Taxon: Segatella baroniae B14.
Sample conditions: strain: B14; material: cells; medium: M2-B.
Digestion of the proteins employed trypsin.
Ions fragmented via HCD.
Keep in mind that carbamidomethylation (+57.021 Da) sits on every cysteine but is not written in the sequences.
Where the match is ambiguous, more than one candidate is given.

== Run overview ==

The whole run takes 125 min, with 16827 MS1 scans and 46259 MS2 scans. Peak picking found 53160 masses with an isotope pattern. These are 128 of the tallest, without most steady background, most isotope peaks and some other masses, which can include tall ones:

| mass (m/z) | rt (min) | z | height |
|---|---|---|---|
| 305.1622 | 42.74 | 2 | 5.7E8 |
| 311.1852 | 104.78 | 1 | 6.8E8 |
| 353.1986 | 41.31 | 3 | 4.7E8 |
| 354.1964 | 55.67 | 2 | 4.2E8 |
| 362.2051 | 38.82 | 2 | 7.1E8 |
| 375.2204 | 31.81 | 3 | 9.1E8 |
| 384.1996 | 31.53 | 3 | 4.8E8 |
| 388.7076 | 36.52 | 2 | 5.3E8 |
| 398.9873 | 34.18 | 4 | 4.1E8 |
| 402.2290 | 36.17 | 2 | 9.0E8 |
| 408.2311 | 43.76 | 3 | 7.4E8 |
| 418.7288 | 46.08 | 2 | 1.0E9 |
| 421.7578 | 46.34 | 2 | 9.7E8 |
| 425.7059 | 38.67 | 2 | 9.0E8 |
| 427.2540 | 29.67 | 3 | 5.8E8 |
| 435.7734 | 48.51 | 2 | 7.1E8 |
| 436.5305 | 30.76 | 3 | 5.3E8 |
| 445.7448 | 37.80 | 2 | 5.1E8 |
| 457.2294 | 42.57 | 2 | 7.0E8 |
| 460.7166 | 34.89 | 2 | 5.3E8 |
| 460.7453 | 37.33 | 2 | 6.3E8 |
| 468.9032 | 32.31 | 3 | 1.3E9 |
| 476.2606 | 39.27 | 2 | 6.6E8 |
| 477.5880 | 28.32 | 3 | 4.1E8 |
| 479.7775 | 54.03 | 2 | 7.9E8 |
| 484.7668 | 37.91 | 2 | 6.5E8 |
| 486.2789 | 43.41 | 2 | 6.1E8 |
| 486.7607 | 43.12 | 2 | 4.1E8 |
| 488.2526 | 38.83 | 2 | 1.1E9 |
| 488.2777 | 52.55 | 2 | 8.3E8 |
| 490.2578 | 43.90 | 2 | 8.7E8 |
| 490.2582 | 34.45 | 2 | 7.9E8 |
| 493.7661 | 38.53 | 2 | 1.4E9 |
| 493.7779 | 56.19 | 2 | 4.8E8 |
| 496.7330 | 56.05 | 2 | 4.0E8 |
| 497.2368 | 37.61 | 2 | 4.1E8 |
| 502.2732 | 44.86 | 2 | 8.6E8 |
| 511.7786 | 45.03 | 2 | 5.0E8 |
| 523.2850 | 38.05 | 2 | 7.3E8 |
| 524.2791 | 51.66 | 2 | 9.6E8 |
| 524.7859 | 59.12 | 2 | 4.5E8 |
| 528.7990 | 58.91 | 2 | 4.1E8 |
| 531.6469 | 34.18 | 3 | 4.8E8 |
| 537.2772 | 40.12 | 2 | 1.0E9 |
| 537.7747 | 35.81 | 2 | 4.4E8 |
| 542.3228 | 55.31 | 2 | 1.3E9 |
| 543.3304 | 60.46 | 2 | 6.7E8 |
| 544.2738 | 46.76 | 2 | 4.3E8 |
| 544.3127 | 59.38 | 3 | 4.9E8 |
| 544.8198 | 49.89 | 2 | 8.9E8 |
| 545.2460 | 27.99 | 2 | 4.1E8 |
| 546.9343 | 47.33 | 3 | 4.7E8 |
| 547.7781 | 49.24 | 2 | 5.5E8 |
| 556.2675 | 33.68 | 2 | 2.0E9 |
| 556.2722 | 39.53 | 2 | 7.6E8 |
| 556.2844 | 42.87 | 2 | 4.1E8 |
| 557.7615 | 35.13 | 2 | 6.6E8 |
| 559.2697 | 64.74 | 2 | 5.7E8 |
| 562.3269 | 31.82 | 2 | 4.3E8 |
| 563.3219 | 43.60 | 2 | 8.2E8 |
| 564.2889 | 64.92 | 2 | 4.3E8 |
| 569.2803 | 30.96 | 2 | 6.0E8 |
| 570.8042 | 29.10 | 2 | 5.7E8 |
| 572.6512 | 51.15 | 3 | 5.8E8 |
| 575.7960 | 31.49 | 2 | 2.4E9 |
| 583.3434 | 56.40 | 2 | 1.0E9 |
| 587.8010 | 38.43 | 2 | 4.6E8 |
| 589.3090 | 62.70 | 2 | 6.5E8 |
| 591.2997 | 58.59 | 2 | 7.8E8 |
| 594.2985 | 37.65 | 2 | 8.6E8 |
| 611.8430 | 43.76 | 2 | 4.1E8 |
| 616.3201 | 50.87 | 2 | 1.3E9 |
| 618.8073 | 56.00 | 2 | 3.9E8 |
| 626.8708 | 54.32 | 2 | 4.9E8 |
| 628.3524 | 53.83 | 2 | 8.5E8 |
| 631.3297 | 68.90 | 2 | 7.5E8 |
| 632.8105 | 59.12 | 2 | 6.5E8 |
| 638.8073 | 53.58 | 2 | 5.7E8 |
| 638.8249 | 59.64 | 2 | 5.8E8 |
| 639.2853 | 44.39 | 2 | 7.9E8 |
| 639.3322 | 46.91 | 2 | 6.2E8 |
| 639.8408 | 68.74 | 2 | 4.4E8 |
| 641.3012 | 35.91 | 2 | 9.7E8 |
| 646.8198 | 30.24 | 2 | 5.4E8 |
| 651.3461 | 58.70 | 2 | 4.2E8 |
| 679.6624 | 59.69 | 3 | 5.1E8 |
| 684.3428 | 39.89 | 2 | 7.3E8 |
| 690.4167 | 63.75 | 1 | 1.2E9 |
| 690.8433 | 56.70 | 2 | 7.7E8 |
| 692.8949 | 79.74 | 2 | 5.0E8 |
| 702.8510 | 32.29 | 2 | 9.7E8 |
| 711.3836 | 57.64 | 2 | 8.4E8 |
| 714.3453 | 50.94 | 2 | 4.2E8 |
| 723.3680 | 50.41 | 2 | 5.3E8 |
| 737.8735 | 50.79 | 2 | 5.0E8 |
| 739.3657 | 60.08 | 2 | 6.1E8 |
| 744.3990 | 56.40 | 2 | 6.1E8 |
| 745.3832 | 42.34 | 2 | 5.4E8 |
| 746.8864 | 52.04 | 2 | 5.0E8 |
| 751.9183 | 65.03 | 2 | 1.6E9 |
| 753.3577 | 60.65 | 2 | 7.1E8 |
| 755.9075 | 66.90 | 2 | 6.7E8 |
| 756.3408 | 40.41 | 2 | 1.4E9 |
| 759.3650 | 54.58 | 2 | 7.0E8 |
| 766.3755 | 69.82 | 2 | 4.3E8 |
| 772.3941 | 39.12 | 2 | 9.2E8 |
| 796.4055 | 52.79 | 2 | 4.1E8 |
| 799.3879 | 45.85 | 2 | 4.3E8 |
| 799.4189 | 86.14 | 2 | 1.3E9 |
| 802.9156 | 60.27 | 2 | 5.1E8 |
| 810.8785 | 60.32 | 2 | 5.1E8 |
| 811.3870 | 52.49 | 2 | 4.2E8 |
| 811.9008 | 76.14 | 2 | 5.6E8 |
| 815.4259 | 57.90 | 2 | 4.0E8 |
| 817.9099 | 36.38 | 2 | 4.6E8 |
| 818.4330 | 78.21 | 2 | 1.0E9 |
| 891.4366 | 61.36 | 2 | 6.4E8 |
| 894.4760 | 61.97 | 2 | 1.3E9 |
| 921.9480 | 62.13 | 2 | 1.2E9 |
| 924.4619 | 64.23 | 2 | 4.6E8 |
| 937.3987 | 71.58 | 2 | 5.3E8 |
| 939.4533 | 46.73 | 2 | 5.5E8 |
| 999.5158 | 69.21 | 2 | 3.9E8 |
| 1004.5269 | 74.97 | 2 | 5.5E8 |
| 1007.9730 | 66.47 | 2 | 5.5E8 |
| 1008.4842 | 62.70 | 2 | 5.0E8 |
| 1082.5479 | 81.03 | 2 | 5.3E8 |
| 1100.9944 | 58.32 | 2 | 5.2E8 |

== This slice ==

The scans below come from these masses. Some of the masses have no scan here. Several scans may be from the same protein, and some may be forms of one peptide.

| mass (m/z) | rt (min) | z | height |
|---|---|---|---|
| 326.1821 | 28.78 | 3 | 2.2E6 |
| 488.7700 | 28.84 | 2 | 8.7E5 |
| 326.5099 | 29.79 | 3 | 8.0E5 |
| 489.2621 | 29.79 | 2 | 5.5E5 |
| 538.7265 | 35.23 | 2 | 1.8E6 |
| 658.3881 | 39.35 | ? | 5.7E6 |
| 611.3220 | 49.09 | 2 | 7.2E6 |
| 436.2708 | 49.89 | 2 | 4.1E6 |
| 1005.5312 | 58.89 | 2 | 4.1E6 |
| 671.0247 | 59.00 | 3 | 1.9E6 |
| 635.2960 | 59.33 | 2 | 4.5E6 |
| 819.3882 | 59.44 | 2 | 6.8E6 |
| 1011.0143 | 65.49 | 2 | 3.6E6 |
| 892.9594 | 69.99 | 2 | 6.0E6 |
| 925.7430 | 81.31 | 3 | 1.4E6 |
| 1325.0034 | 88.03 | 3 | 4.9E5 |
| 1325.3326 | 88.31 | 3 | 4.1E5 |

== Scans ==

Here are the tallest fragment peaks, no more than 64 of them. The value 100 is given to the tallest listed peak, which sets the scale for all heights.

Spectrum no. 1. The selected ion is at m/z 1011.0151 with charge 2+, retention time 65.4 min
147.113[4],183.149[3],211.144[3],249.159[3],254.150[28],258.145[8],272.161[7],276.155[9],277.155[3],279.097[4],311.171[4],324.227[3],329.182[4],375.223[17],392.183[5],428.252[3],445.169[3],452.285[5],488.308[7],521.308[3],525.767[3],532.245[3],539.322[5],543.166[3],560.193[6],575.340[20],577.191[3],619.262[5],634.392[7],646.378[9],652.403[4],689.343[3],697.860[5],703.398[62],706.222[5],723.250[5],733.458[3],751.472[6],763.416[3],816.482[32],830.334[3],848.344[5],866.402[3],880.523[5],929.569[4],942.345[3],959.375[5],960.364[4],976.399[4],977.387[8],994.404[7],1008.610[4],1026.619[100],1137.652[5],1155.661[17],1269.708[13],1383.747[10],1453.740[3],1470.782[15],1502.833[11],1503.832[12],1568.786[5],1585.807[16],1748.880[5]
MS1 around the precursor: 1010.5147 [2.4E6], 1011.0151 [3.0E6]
Fragment assignments: y1 +K 147.113; y2 +E 276.155; y3 +V 375.223; y4 +I 488.308; y5 +S 575.340; y6 +A 646.378; y7 +G 703.398; y8 +I 816.482; y9 +I 929.569; y10 +P 1026.619; y11 +E 1155.661; y12 +N 1269.708; y13 +N 1383.747; y14 +S 1470.782; y15 +D 1585.807; y16 +Y 1748.880; b3 +GTI 272.161; b9 994.404; y2-H2O 258.145; y10-H2O 1008.610; y11-H2O 1137.652; y14-NH3 1453.740; y15-NH3 1568.786; b3-H2O 254.150; b5-H2O 532.245; b8-NH3 848.344; b9-H2O 976.399; b9-NH3 977.387; int PI-CO 183.149; int PI 211.144; int IY-CO 249.159; int IY 277.155; int YD 279.097; int PII 324.227; int IGAS 329.182; int IYD 392.183; int SNNE 445.169; int PIIGA 452.285; int PIIGAS 539.322
Leading candidate: GTIYDSNNEPIIGASIVEK via the M+1 peak [0.99]
From: TonB-dependent receptor, plug (PBR_2083, D8DY47, Segatella baroniae)

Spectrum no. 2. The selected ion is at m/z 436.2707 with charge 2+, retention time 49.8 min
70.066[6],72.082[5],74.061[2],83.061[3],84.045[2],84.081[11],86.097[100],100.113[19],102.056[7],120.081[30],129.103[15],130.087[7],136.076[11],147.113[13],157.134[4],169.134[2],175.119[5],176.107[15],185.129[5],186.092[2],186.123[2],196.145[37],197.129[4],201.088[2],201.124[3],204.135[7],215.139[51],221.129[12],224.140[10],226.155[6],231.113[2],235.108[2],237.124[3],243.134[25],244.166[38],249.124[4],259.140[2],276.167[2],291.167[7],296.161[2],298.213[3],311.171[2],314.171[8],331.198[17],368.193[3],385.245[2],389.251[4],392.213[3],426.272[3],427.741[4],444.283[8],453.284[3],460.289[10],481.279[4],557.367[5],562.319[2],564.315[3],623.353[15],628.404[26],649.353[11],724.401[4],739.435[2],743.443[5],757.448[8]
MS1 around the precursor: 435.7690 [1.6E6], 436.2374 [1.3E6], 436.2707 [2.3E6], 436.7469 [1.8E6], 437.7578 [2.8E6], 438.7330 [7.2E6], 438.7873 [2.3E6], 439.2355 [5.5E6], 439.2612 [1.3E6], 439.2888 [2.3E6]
Fragment assignments: y1 +K 147.113; y2 +P 244.166; y3 +S 331.198; y4 +L 444.283; y5 +I 557.367; y6 +A 628.404; y7 +E 757.448; b2 +LE 243.134; b3 +A 314.171; y1-H2O 129.103; y1-NH3 130.087; y2-H2O 226.155; y4-H2O 426.272; y7-H2O 739.435; b3-H2O 296.161; a2 215.139; int AI-CO 157.134; int AI 185.129; int EA 201.088; int LS 201.124; int AIL 298.213; int AILS 385.245; imm. P 70.066; imm. E-H2O 84.045; imm. K-NH3 84.081; imm. L/I 86.097; imm. E 102.056
Leading candidate: LEAILSPK via the M+1 peak [0.99]
From: TonB-dependent receptor, plug (PBR_2083, D8DY47, Segatella baroniae)

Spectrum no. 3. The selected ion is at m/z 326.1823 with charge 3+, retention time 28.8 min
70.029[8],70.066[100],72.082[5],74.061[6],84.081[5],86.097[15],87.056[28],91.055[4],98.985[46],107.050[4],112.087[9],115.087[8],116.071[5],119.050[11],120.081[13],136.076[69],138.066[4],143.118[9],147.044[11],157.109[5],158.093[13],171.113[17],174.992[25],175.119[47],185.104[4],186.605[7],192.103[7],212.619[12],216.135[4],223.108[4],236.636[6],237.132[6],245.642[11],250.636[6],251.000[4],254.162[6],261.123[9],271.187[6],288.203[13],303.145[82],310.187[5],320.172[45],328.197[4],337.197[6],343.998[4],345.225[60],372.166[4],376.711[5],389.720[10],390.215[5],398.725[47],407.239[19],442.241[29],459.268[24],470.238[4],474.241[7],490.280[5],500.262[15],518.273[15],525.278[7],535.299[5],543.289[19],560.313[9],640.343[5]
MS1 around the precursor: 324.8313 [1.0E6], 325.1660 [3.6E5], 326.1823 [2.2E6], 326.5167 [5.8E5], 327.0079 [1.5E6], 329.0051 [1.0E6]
Fragment assignments: y1 +R 175.119; y2 +L 288.203; y3 +G 345.225; y4 +N 459.268; y5 +T 560.313; y7^2+ +RP 407.239; b2 +YR 320.172; b4 +PT 518.273; y1-H2O 157.109; y1-NH3 158.093; y3-NH3 328.197; y4-NH3 442.241; y5-NH3 543.289; y6-NH3 640.343; y7-NH3^2+ 398.725; b2-NH3 303.145; b4-H2O 500.262; b4-H2O^2+ 250.636; a4 490.280; int GL-CO 143.118; int GL 171.113; int RP 254.162; imm. P 70.066; imm. T 74.061; imm. L/I 86.097; imm. N 87.056; imm. R-NH3 112.087; imm. Y 136.076
Leading candidate: YRPTNGLR [0.99]
From: TonB-dependent receptor, plug (PBR_2083, D8DY47, Segatella baroniae)

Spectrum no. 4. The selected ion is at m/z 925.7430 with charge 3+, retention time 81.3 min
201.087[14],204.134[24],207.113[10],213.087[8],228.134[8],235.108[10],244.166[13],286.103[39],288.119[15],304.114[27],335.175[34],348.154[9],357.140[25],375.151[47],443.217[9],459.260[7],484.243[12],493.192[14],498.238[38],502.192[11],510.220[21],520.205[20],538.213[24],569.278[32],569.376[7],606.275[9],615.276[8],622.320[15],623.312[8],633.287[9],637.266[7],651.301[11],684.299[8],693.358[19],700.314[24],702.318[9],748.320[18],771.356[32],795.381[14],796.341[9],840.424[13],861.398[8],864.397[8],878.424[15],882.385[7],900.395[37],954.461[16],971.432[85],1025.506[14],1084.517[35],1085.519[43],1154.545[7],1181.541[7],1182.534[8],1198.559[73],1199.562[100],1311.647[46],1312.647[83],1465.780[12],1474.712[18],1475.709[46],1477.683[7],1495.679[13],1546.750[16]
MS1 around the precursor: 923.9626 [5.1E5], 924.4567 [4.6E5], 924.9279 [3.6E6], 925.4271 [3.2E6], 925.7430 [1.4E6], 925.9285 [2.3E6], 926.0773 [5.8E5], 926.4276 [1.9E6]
Fragment assignments: y2 +PK 244.166; y4 +TN 459.260; y5 +Y 622.320; y6 +A 693.358; y7 +F 840.424; y8 +N 954.461; y9 +A 1025.506; y10 +E 1154.545; y13 +PDE 1495.679; b3 +EFA 348.154; b6 +FWD 796.341; y11-H2O^2+ 633.287; y13-H2O 1477.683
Leading candidate: EFAFWDPATVDPDEEANFAYTNPK via the M+1 peak [0.90]
From: TonB-dependent receptor, plug (PBR_2083, D8DY47, Segatella baroniae)

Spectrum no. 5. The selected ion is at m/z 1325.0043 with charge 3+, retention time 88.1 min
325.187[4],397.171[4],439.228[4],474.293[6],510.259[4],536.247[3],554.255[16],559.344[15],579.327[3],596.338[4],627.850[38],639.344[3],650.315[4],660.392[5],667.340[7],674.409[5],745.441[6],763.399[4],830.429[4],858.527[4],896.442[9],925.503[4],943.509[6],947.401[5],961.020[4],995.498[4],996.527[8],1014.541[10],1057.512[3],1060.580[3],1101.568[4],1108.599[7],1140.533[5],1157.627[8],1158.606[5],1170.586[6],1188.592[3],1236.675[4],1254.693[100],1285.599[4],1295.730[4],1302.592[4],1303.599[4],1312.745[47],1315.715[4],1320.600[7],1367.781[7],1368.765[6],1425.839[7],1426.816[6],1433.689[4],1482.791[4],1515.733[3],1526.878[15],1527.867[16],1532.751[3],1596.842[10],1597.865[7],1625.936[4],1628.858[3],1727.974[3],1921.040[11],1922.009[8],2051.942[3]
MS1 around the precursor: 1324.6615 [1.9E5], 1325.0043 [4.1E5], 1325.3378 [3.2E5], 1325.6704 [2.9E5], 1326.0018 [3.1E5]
Fragment assignments: y4 474.293; y6 +SI 674.409; y7 +A 745.441; y8 +I 858.527; y10 +SD 1060.580; y11 +P 1157.627; y11^2+ 579.327; y12 +P 1254.693; y12^2+ 627.850; y13 +I 1367.781; y14 +D 1482.791; y15 +N 1596.842; y18 +PNI 1921.040; y18^2+ 961.020; y19^2+ +A 996.527; b10 947.401; b13 +PLY 1320.600; b14 +I 1433.689; b15 +V 1532.751; b20 2051.942; y12-H2O 1236.675; b12-NH3 1140.533; b13-H2O 1302.592; b13-NH3 1303.599; b15-NH3 1515.733; int PNI 325.187; int PPSD 397.171; int PNIN 439.228; int PNIND 554.255; int PNINDI 667.340
Leading candidate: GTGSVTQSNDPLYIVDGFEAPNINDIPPSDIASIDVLK via the M+1 peak [0.85]
From: TonB-dependent receptor, plug (PBR_2083, D8DY47, Segatella baroniae)

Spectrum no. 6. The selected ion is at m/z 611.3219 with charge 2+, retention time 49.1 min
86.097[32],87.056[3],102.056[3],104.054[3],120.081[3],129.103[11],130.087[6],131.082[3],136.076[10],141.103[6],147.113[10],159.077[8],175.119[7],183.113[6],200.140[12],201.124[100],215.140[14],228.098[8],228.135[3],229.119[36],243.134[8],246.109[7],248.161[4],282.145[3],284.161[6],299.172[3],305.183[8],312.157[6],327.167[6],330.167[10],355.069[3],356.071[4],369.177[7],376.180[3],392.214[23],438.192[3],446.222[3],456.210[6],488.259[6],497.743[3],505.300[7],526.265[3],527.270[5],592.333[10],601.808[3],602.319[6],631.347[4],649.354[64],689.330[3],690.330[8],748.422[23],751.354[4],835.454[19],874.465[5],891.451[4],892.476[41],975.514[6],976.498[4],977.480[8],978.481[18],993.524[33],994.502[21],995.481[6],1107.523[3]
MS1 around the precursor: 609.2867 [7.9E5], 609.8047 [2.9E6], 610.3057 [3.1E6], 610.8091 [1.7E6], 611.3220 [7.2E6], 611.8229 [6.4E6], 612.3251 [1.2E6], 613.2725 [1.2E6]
Fragment assignments: y1 +K 147.113; y2 +T 248.161; y3 +G 305.183; y4 +S 392.214; y5 +I 505.300; y6 +S 592.333; y7 +G 649.354; y8 +V 748.422; y9 +S 835.454; y10 +G 892.476; y11 +T 993.524; b2 +DL 229.119; b3 +T 330.167; y1-H2O 129.103; y1-NH3 130.087; y7-H2O 631.347; y10-H2O 874.465; y11-H2O 975.514; y11-NH3 976.498; y11-H2O^2+ 488.259; b3-H2O 312.157; b4-H2O 369.177; b5-H2O 456.210; a2 201.124; precursor-H2O^2+ 602.319; int TG-CO 131.082; int TG 159.077; int LT 215.140; int TGS-H2O 228.098; int TGS 246.109; imm. L/I 86.097
Leading candidate: DLTGSVGSISGTK [0.99]
From: TonB-dependent receptor, plug (PBR_2083, D8DY47, Segatella baroniae)

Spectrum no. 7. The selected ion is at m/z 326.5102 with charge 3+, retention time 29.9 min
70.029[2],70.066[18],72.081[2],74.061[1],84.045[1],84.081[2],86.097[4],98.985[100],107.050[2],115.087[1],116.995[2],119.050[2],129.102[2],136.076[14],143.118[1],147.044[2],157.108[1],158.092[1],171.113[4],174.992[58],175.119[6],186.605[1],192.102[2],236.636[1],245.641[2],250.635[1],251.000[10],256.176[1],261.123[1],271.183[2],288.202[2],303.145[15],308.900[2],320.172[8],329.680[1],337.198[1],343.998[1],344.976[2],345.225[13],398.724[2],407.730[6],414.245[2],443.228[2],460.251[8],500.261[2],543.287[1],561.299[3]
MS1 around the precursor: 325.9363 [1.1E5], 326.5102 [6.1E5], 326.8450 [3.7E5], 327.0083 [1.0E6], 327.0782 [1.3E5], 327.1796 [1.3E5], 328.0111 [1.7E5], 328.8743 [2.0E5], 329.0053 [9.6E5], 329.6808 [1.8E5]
Compared with scan 3, this peptide measures about 0.98 Da heavier. Recurring here: that scan's b2, y1, y2 and y3. Moved by the same mass, divided by the ion's charge: that scan's y4 to 460.251, y5 to 561.299, y7^2+ to 407.730.
Fragment assignments: y1 +R 175.119; y2 +L 288.202; y3 +G 345.225; y4 +N(deam) 460.251; y5 +T 561.299; y6^2+ +P 329.680; y7^2+ +R 407.730; b2 +YR 320.172; y1-H2O 157.108; y1-NH3 158.092; y4-NH3 443.228; y5-H2O 543.287; y7-H2O^2+ 398.724; b2-NH3 303.145; b4-H2O 500.261; b4-H2O^2+ 250.635; imm. P 70.066; imm. T 74.061; imm. L/I 86.097; imm. Y 136.076
Leading candidate: YRPTN(deam)GLR [0.99]
From: TonB-dependent receptor, plug (PBR_2083, D8DY47, Segatella baroniae)

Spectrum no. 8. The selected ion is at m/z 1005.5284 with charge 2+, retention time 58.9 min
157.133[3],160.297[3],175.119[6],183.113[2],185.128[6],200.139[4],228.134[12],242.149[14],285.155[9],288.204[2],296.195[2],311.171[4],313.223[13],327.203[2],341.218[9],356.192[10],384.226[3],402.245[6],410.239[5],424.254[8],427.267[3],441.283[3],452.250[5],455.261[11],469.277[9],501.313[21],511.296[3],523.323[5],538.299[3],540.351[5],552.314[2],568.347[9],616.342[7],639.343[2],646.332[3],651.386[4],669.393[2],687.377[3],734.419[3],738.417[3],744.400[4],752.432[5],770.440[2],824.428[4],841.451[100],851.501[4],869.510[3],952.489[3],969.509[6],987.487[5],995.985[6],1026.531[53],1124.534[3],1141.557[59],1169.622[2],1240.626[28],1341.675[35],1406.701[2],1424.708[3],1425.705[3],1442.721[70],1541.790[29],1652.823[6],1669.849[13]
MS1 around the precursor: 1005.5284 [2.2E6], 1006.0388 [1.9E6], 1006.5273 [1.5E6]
Fragment assignments: y1 +R 175.119; y2 +I 288.204; y3 +N 402.245; y4 +V 501.313; y5 +D 616.342; y6 +A 687.377; y7 +G 744.400; y8 +P 841.451; y9 +Q 969.509; y10 +G 1026.531; y11 +D 1141.557; y12 +V 1240.626; y13 +T 1341.675; y14 +T 1442.721; y15 +V 1541.790; y16 +Q 1669.849; b2 +IA 185.128; b3 +G 242.149; b4 +V 341.218; b5 +Q 469.277; b6 +V 568.347; b7 +T 669.393; b8 +T 770.440; b9 +V 869.510; b12 +DGQ 1169.622; y8-NH3 824.428; y9-NH3 952.489; y11-NH3 1124.534; y14-H2O 1424.708; y14-NH3 1425.705; y16-NH3 1652.823; b5-NH3 452.250; b7-H2O 651.386; b8-H2O 752.432; b9-H2O 851.501; a2 157.133; a4 313.223; a5 441.283; a6 540.351; int VQ-CO 200.139; int VQ 228.134; int GVQ 285.155; int VQV 327.203; int AGVQ 356.192; int GVQV 384.226
Leading candidate: IAGVQVTTVDGQPGADVNIR [0.99]
From: TonB-dependent receptor, plug (PBR_2083, D8DY47, Segatella baroniae)

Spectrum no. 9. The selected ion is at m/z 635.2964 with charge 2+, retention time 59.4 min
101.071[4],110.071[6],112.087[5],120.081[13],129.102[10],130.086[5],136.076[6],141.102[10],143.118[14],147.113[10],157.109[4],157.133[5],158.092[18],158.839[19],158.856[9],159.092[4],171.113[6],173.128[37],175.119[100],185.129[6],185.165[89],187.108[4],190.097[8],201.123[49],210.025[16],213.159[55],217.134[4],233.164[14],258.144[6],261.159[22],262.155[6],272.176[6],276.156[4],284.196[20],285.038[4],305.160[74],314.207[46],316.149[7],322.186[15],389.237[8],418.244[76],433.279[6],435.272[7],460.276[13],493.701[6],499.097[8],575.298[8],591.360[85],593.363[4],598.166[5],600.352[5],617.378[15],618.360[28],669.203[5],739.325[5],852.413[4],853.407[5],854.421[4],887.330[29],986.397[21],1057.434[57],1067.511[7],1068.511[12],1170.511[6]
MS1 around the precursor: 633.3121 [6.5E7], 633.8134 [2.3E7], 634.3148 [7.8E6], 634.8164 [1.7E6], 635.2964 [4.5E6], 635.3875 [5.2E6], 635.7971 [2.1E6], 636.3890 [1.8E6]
Fragment assignments: no assignments
Leading candidate: unknown

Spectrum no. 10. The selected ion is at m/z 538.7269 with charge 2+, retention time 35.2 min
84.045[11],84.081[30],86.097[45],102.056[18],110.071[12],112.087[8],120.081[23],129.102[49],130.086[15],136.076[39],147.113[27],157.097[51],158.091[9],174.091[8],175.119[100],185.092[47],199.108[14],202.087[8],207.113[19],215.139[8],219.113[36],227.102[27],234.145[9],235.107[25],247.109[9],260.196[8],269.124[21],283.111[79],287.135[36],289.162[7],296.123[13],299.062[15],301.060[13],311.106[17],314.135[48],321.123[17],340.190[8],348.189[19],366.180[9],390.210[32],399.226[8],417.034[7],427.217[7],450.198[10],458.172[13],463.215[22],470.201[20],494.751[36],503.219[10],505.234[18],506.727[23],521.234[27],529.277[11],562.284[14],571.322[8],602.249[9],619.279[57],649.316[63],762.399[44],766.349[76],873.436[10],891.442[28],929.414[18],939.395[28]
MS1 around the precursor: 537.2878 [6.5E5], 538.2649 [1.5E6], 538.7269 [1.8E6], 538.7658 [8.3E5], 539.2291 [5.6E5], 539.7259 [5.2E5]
Fragment assignments: y1 +R 175.119; y2 +N 289.162; y3 +T 390.210; y4 +D 505.234; y5 +N 619.279; y6 +F 766.349; y7 +Y 929.414; b2 +M(ox)Y 311.106; b3 +F 458.172; y1-NH3 158.091; y5-NH3 602.249; b2-CH4SO 247.109; a2 283.111; precursor-CH4SO^2+ 506.727; imm. R-NH3 112.087; imm. F 120.081; imm. Y 136.076
Leading candidate: M(ox)YFNDTNR [0.99]
From: TonB-dependent receptor, plug (PBR_2083, D8DY47, Segatella baroniae)
Looks chimeric with: SPELSVDNSK/2 at m/z 538.27, with y1 147.113; b2 185.092; y2 234.145; b3 314.135; y3 348.189; b4 427.217; y4 463.215; y5 562.284; y6 649.316; y7 762.399; y8 891.442

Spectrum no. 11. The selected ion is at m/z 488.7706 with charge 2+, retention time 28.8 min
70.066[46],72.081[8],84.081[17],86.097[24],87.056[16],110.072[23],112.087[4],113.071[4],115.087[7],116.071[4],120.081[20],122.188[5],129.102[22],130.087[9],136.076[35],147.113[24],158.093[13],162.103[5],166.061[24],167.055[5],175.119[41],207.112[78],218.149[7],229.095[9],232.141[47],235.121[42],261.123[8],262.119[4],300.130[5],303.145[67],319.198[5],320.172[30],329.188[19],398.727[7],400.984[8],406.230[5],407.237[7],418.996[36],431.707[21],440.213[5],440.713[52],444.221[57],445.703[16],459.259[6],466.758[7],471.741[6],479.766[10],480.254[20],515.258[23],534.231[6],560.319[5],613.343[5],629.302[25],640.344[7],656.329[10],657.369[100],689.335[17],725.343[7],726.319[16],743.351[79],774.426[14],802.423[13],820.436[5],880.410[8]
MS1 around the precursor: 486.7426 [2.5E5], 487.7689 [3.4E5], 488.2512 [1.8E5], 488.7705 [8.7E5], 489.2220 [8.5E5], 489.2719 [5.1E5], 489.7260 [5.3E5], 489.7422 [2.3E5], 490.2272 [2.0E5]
Same neutral mass as scan 3, at another charge and at about the same time. Recurring here: scan 3's b2, y1, y5 and y7^2+.
Fragment assignments: y1 +R 175.119; y5 560.319; y6 +P 657.369; y6^2+ 329.188; y7^2+ +R 407.237; b2 +YR 320.172; b6 689.335; b7 +L 802.423; y1-NH3 158.093; y6-NH3 640.344; y7-NH3^2+ 398.727; b2-NH3 303.145; a7 774.426; precursor-H2O^2+ 479.766; precursor-NH3^2+ 480.254; imm. P 70.066; imm. L/I 86.097; imm. N 87.056; imm. R-NH3 112.087; imm. Y 136.076
Leading candidate: YRPTNGLR [0.99]
From: TonB-dependent receptor, plug (PBR_2083, D8DY47, Segatella baroniae)

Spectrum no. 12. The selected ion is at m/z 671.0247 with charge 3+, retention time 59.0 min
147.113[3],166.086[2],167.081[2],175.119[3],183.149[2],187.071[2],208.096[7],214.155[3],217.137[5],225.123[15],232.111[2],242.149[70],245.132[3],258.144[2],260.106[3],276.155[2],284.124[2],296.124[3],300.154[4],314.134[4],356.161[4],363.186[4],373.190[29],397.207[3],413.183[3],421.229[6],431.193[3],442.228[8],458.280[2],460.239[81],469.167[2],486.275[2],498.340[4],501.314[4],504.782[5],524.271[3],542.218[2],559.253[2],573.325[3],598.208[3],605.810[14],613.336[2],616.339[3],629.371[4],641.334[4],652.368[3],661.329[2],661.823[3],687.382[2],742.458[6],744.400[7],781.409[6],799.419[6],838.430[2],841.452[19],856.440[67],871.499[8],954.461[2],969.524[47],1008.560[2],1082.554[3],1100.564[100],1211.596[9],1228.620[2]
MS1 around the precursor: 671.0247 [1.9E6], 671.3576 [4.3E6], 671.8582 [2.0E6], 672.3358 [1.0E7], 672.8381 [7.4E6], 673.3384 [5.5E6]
Fragment assignments: y1 +R 175.119; y4 +VNI 501.314; y5 +D 616.339; y6 +A 687.382; y7 +G 744.400; y8 +P 841.452; y8^2+ 421.229; b3 +IAG 242.149; b7-NH3 652.368; a3 214.155; int DVNI 442.228
Leading candidate: IAGVQVTTVDGQPGADVNIR via the M+1 peak [0.85]
From: TonB-dependent receptor, plug (PBR_2083, D8DY47, Segatella baroniae)

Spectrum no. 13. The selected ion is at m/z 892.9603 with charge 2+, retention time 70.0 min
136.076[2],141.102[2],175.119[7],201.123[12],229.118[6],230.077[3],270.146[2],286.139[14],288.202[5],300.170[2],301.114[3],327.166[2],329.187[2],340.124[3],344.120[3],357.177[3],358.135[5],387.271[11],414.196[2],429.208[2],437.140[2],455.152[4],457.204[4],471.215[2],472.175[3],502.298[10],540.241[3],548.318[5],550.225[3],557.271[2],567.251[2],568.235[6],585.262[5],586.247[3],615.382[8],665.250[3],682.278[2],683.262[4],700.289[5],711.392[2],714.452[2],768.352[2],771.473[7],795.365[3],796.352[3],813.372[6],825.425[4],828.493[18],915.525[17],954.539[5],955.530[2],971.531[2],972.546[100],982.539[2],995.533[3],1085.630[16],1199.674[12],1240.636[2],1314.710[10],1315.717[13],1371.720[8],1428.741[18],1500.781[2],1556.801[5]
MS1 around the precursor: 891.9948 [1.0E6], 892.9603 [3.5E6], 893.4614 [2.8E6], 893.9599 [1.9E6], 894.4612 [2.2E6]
Fragment assignments: y1 +R 175.119; y2 +L 288.202; y3 +V 387.271; y4 +D 502.298; y5 +I 615.382; y6 +V 714.452; y7 +G 771.473; y8 +G 828.493; y9 +S 915.525; y10 +G 972.546; y11 +I 1085.630; y12 +N 1199.674; y13 +D 1314.710; y14 +G 1371.720; y15 +G 1428.741; y17 +GA 1556.801; b2 +DI 229.118; b3 +G 286.139; b4 +A 357.177; b5 +G 414.196; b6 +G 471.215; b7 +D 586.247; b8 +N 700.289; b9 +I 813.372; y10-H2O 954.539; b7-H2O 568.235; b8-H2O 682.278; b8-NH3 683.262; b9-H2O 795.365; b9-NH3 796.352; a2 201.123; int DN 230.077; int AGGD 301.114; int GGDN 344.120; y13 13C 1315.717
Leading candidate: DIGAGGDNIGSGGVIDVLR [0.99]
From: TonB-dependent receptor, plug (PBR_2083, D8DY47, Segatella baroniae)

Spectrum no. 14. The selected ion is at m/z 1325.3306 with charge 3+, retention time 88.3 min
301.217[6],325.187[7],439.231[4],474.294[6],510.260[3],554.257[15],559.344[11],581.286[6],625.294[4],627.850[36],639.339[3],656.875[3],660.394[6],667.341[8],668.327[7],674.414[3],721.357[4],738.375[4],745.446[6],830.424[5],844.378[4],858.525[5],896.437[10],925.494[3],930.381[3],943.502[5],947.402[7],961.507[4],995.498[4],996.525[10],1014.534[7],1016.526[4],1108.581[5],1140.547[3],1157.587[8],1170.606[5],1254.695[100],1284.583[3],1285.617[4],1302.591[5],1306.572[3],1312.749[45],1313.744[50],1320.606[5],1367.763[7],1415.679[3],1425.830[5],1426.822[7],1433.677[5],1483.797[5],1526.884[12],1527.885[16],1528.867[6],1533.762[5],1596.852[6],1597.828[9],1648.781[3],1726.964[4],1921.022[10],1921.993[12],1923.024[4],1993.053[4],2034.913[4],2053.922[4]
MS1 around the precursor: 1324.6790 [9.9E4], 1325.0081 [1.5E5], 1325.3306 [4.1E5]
Fragment assignments: y4 474.294; y6 +SI 674.414; y7 +A 745.446; y8 +I 858.525; y12 1254.695; y12^2+ 627.850; y13 +I 1367.763; y15 +ND 1596.852; y18 +PNI 1921.022; y19^2+ +A 996.525; b10 947.402; b13 +PLY 1320.606; b14 +I 1433.677; b10-NH3 930.381; b13-H2O 1302.591; b14-H2O 1415.679; b20-NH3 2034.913; int PNI 325.187; int PNIN 439.231; int PNIND 554.257; int PNINDI 667.341
Leading candidate: GTGSVTQSNDPLYIVDGFEAPNINDIPPSDIASIDVLK via the M+2 peak [0.40] or GTGSVTQSNDPLYIVDGFEAPNIN(deam)DIPPSDIASIDVLK via the M+1 peak [0.25] or GTGSVTQSNDPLYIVDGFEAPN(deam)INDIPPSDIASIDVLK via the M+1 peak [0.25]
From: TonB-dependent receptor, plug (PBR_2083, D8DY47, Segatella baroniae)

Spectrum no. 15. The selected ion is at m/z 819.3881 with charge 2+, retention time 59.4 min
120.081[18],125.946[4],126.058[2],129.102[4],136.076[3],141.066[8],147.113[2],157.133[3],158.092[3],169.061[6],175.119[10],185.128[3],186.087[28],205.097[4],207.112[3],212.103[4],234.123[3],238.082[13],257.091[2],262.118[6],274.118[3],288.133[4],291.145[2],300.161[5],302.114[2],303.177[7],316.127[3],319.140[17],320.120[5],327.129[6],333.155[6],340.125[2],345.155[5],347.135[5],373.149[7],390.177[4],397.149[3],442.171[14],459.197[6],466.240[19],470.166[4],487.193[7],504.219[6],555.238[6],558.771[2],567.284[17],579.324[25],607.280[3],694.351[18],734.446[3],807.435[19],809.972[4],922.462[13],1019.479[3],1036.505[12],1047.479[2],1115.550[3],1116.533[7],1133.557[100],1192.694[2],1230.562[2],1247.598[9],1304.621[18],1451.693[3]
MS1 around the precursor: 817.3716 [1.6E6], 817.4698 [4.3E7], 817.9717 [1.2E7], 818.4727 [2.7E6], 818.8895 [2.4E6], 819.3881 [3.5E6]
Fragment assignments: y1 +R 175.119; y2 +Q 303.177; y3 +Y 466.240; y4 +I 579.324; y5 +D 694.351; y6 +L 807.435; y7 +D 922.462; y8 +N 1036.505; y9 +P 1133.557; y9^2+ 567.284; y10 +N 1247.598; y11 +G 1304.621; y12 +F 1451.693; b2 +AN 186.087; b3 +F 333.155; b4 +G 390.177; b5 +N 504.219; y8-NH3 1019.479; y9-H2O 1115.550; y9-NH3 1116.533; y9-NH3^2+ 558.771; y10-NH3 1230.562; b2-NH3 169.061; b3-NH3 316.127; b4-NH3 373.149; b5-NH3 487.193; a2 158.092; int FG 205.097; int NP 212.103; int NF-CO 234.123; int NF 262.118; int NFG 319.140; int PND 327.129; int PNDLD 555.238; imm. F 120.081; imm. Y 136.076
Leading candidate: ANFGNPNDLDIYQR via the M+1 peak [0.99]
From: TonB-dependent receptor, plug (PBR_2083, D8DY47, Segatella baroniae)

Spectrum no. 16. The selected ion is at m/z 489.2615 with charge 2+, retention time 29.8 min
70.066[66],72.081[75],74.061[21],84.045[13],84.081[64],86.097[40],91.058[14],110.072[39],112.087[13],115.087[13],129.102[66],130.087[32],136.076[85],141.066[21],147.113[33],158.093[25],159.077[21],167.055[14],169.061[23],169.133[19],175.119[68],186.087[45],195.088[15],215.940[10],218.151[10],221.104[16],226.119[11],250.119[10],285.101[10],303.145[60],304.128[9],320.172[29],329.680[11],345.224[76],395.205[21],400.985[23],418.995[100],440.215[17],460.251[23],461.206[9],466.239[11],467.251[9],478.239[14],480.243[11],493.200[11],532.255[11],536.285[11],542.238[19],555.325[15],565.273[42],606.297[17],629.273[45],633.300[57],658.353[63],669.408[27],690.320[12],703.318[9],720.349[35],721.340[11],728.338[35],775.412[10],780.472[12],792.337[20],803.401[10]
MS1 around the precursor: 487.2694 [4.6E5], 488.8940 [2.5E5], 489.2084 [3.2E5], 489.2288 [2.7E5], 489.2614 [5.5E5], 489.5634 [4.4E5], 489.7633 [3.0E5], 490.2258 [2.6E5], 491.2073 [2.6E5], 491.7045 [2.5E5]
Same neutral mass as scan 7, at another charge and at about the same time. Recurring here: that scan's b2, y1, y3, y4 and y6^2+.
Fragment assignments: y1 +R 175.119; y3 +GL 345.224; y4 +N(deam) 460.251; y6 +PT 658.353; y6^2+ 329.680; b2 +YR 320.172; b5 +PTN(deam) 633.300; b6 +G 690.320; b7 +L 803.401; y1-NH3 158.093; b2-NH3 303.145; a7 775.412; imm. P 70.066; imm. T 74.061; imm. L/I 86.097; imm. R-NH3 112.087; imm. Y 136.076
Leading candidate: YRPTN(deam)GLR [0.98]
From: TonB-dependent receptor, plug (PBR_2083, D8DY47, Segatella baroniae)

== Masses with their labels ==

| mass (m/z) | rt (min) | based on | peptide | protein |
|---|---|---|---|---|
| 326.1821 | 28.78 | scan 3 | YRPTNGLR | TonB-dependent receptor, plug (D8DY47) |
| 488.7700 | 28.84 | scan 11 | YRPTNGLR | TonB-dependent receptor, plug (D8DY47) |
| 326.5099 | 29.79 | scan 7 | YRPTN(deam)GLR | TonB-dependent receptor, plug (D8DY47) |
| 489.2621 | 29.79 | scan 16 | YRPTN(deam)GLR | TonB-dependent receptor, plug (D8DY47) |
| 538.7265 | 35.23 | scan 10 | M(ox)YFNDTNR | TonB-dependent receptor, plug (D8DY47) |
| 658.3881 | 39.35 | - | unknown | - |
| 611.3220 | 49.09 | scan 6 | DLTGSVGSISGTK | TonB-dependent receptor, plug (D8DY47) |
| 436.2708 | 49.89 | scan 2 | LEAILSPK via the M+1 peak | TonB-dependent receptor, plug (D8DY47) |
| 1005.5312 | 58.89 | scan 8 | IAGVQVTTVDGQPGADVNIR | TonB-dependent receptor, plug (D8DY47) |
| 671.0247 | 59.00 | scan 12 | IAGVQVTTVDGQPGADVNIR via the M+1 peak | TonB-dependent receptor, plug (D8DY47) |
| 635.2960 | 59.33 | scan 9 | unknown | - |
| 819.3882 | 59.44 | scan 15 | ANFGNPNDLDIYQR via the M+1 peak | TonB-dependent receptor, plug (D8DY47) |
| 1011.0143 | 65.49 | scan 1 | GTIYDSNNEPIIGASIVEK via the M+1 peak | TonB-dependent receptor, plug (D8DY47) |
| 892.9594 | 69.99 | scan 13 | DIGAGGDNIGSGGVIDVLR | TonB-dependent receptor, plug (D8DY47) |
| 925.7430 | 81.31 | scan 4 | EFAFWDPATVDPDEEANFAYTNPK via the M+1 peak | TonB-dependent receptor, plug (D8DY47) |
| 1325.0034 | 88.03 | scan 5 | GTGSVTQSNDPLYIVDGFEAPNINDIPPSDIASIDVLK via the M+1 peak | TonB-dependent receptor, plug (D8DY47) |
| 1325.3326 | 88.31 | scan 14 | GTGSVTQSNDPLYIVDGFEAPNINDIPPSDIASIDVLK via the M+2 peak (uncertain) | TonB-dependent receptor, plug (D8DY47) |

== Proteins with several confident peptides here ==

- Scans 1, 2, 3, 4, 5, 6, 7, 8, 10, 11, 12, 13, 14, 15 and 16: 10 peptides of TonB-dependent receptor, plug (PBR_2083, D8DY47, Segatella baroniae). These scans cover residues 32-50, 119-131, 148-167, 170-207, 284-297, 357-364, 378-428 and 467-474 of its 1087 residues.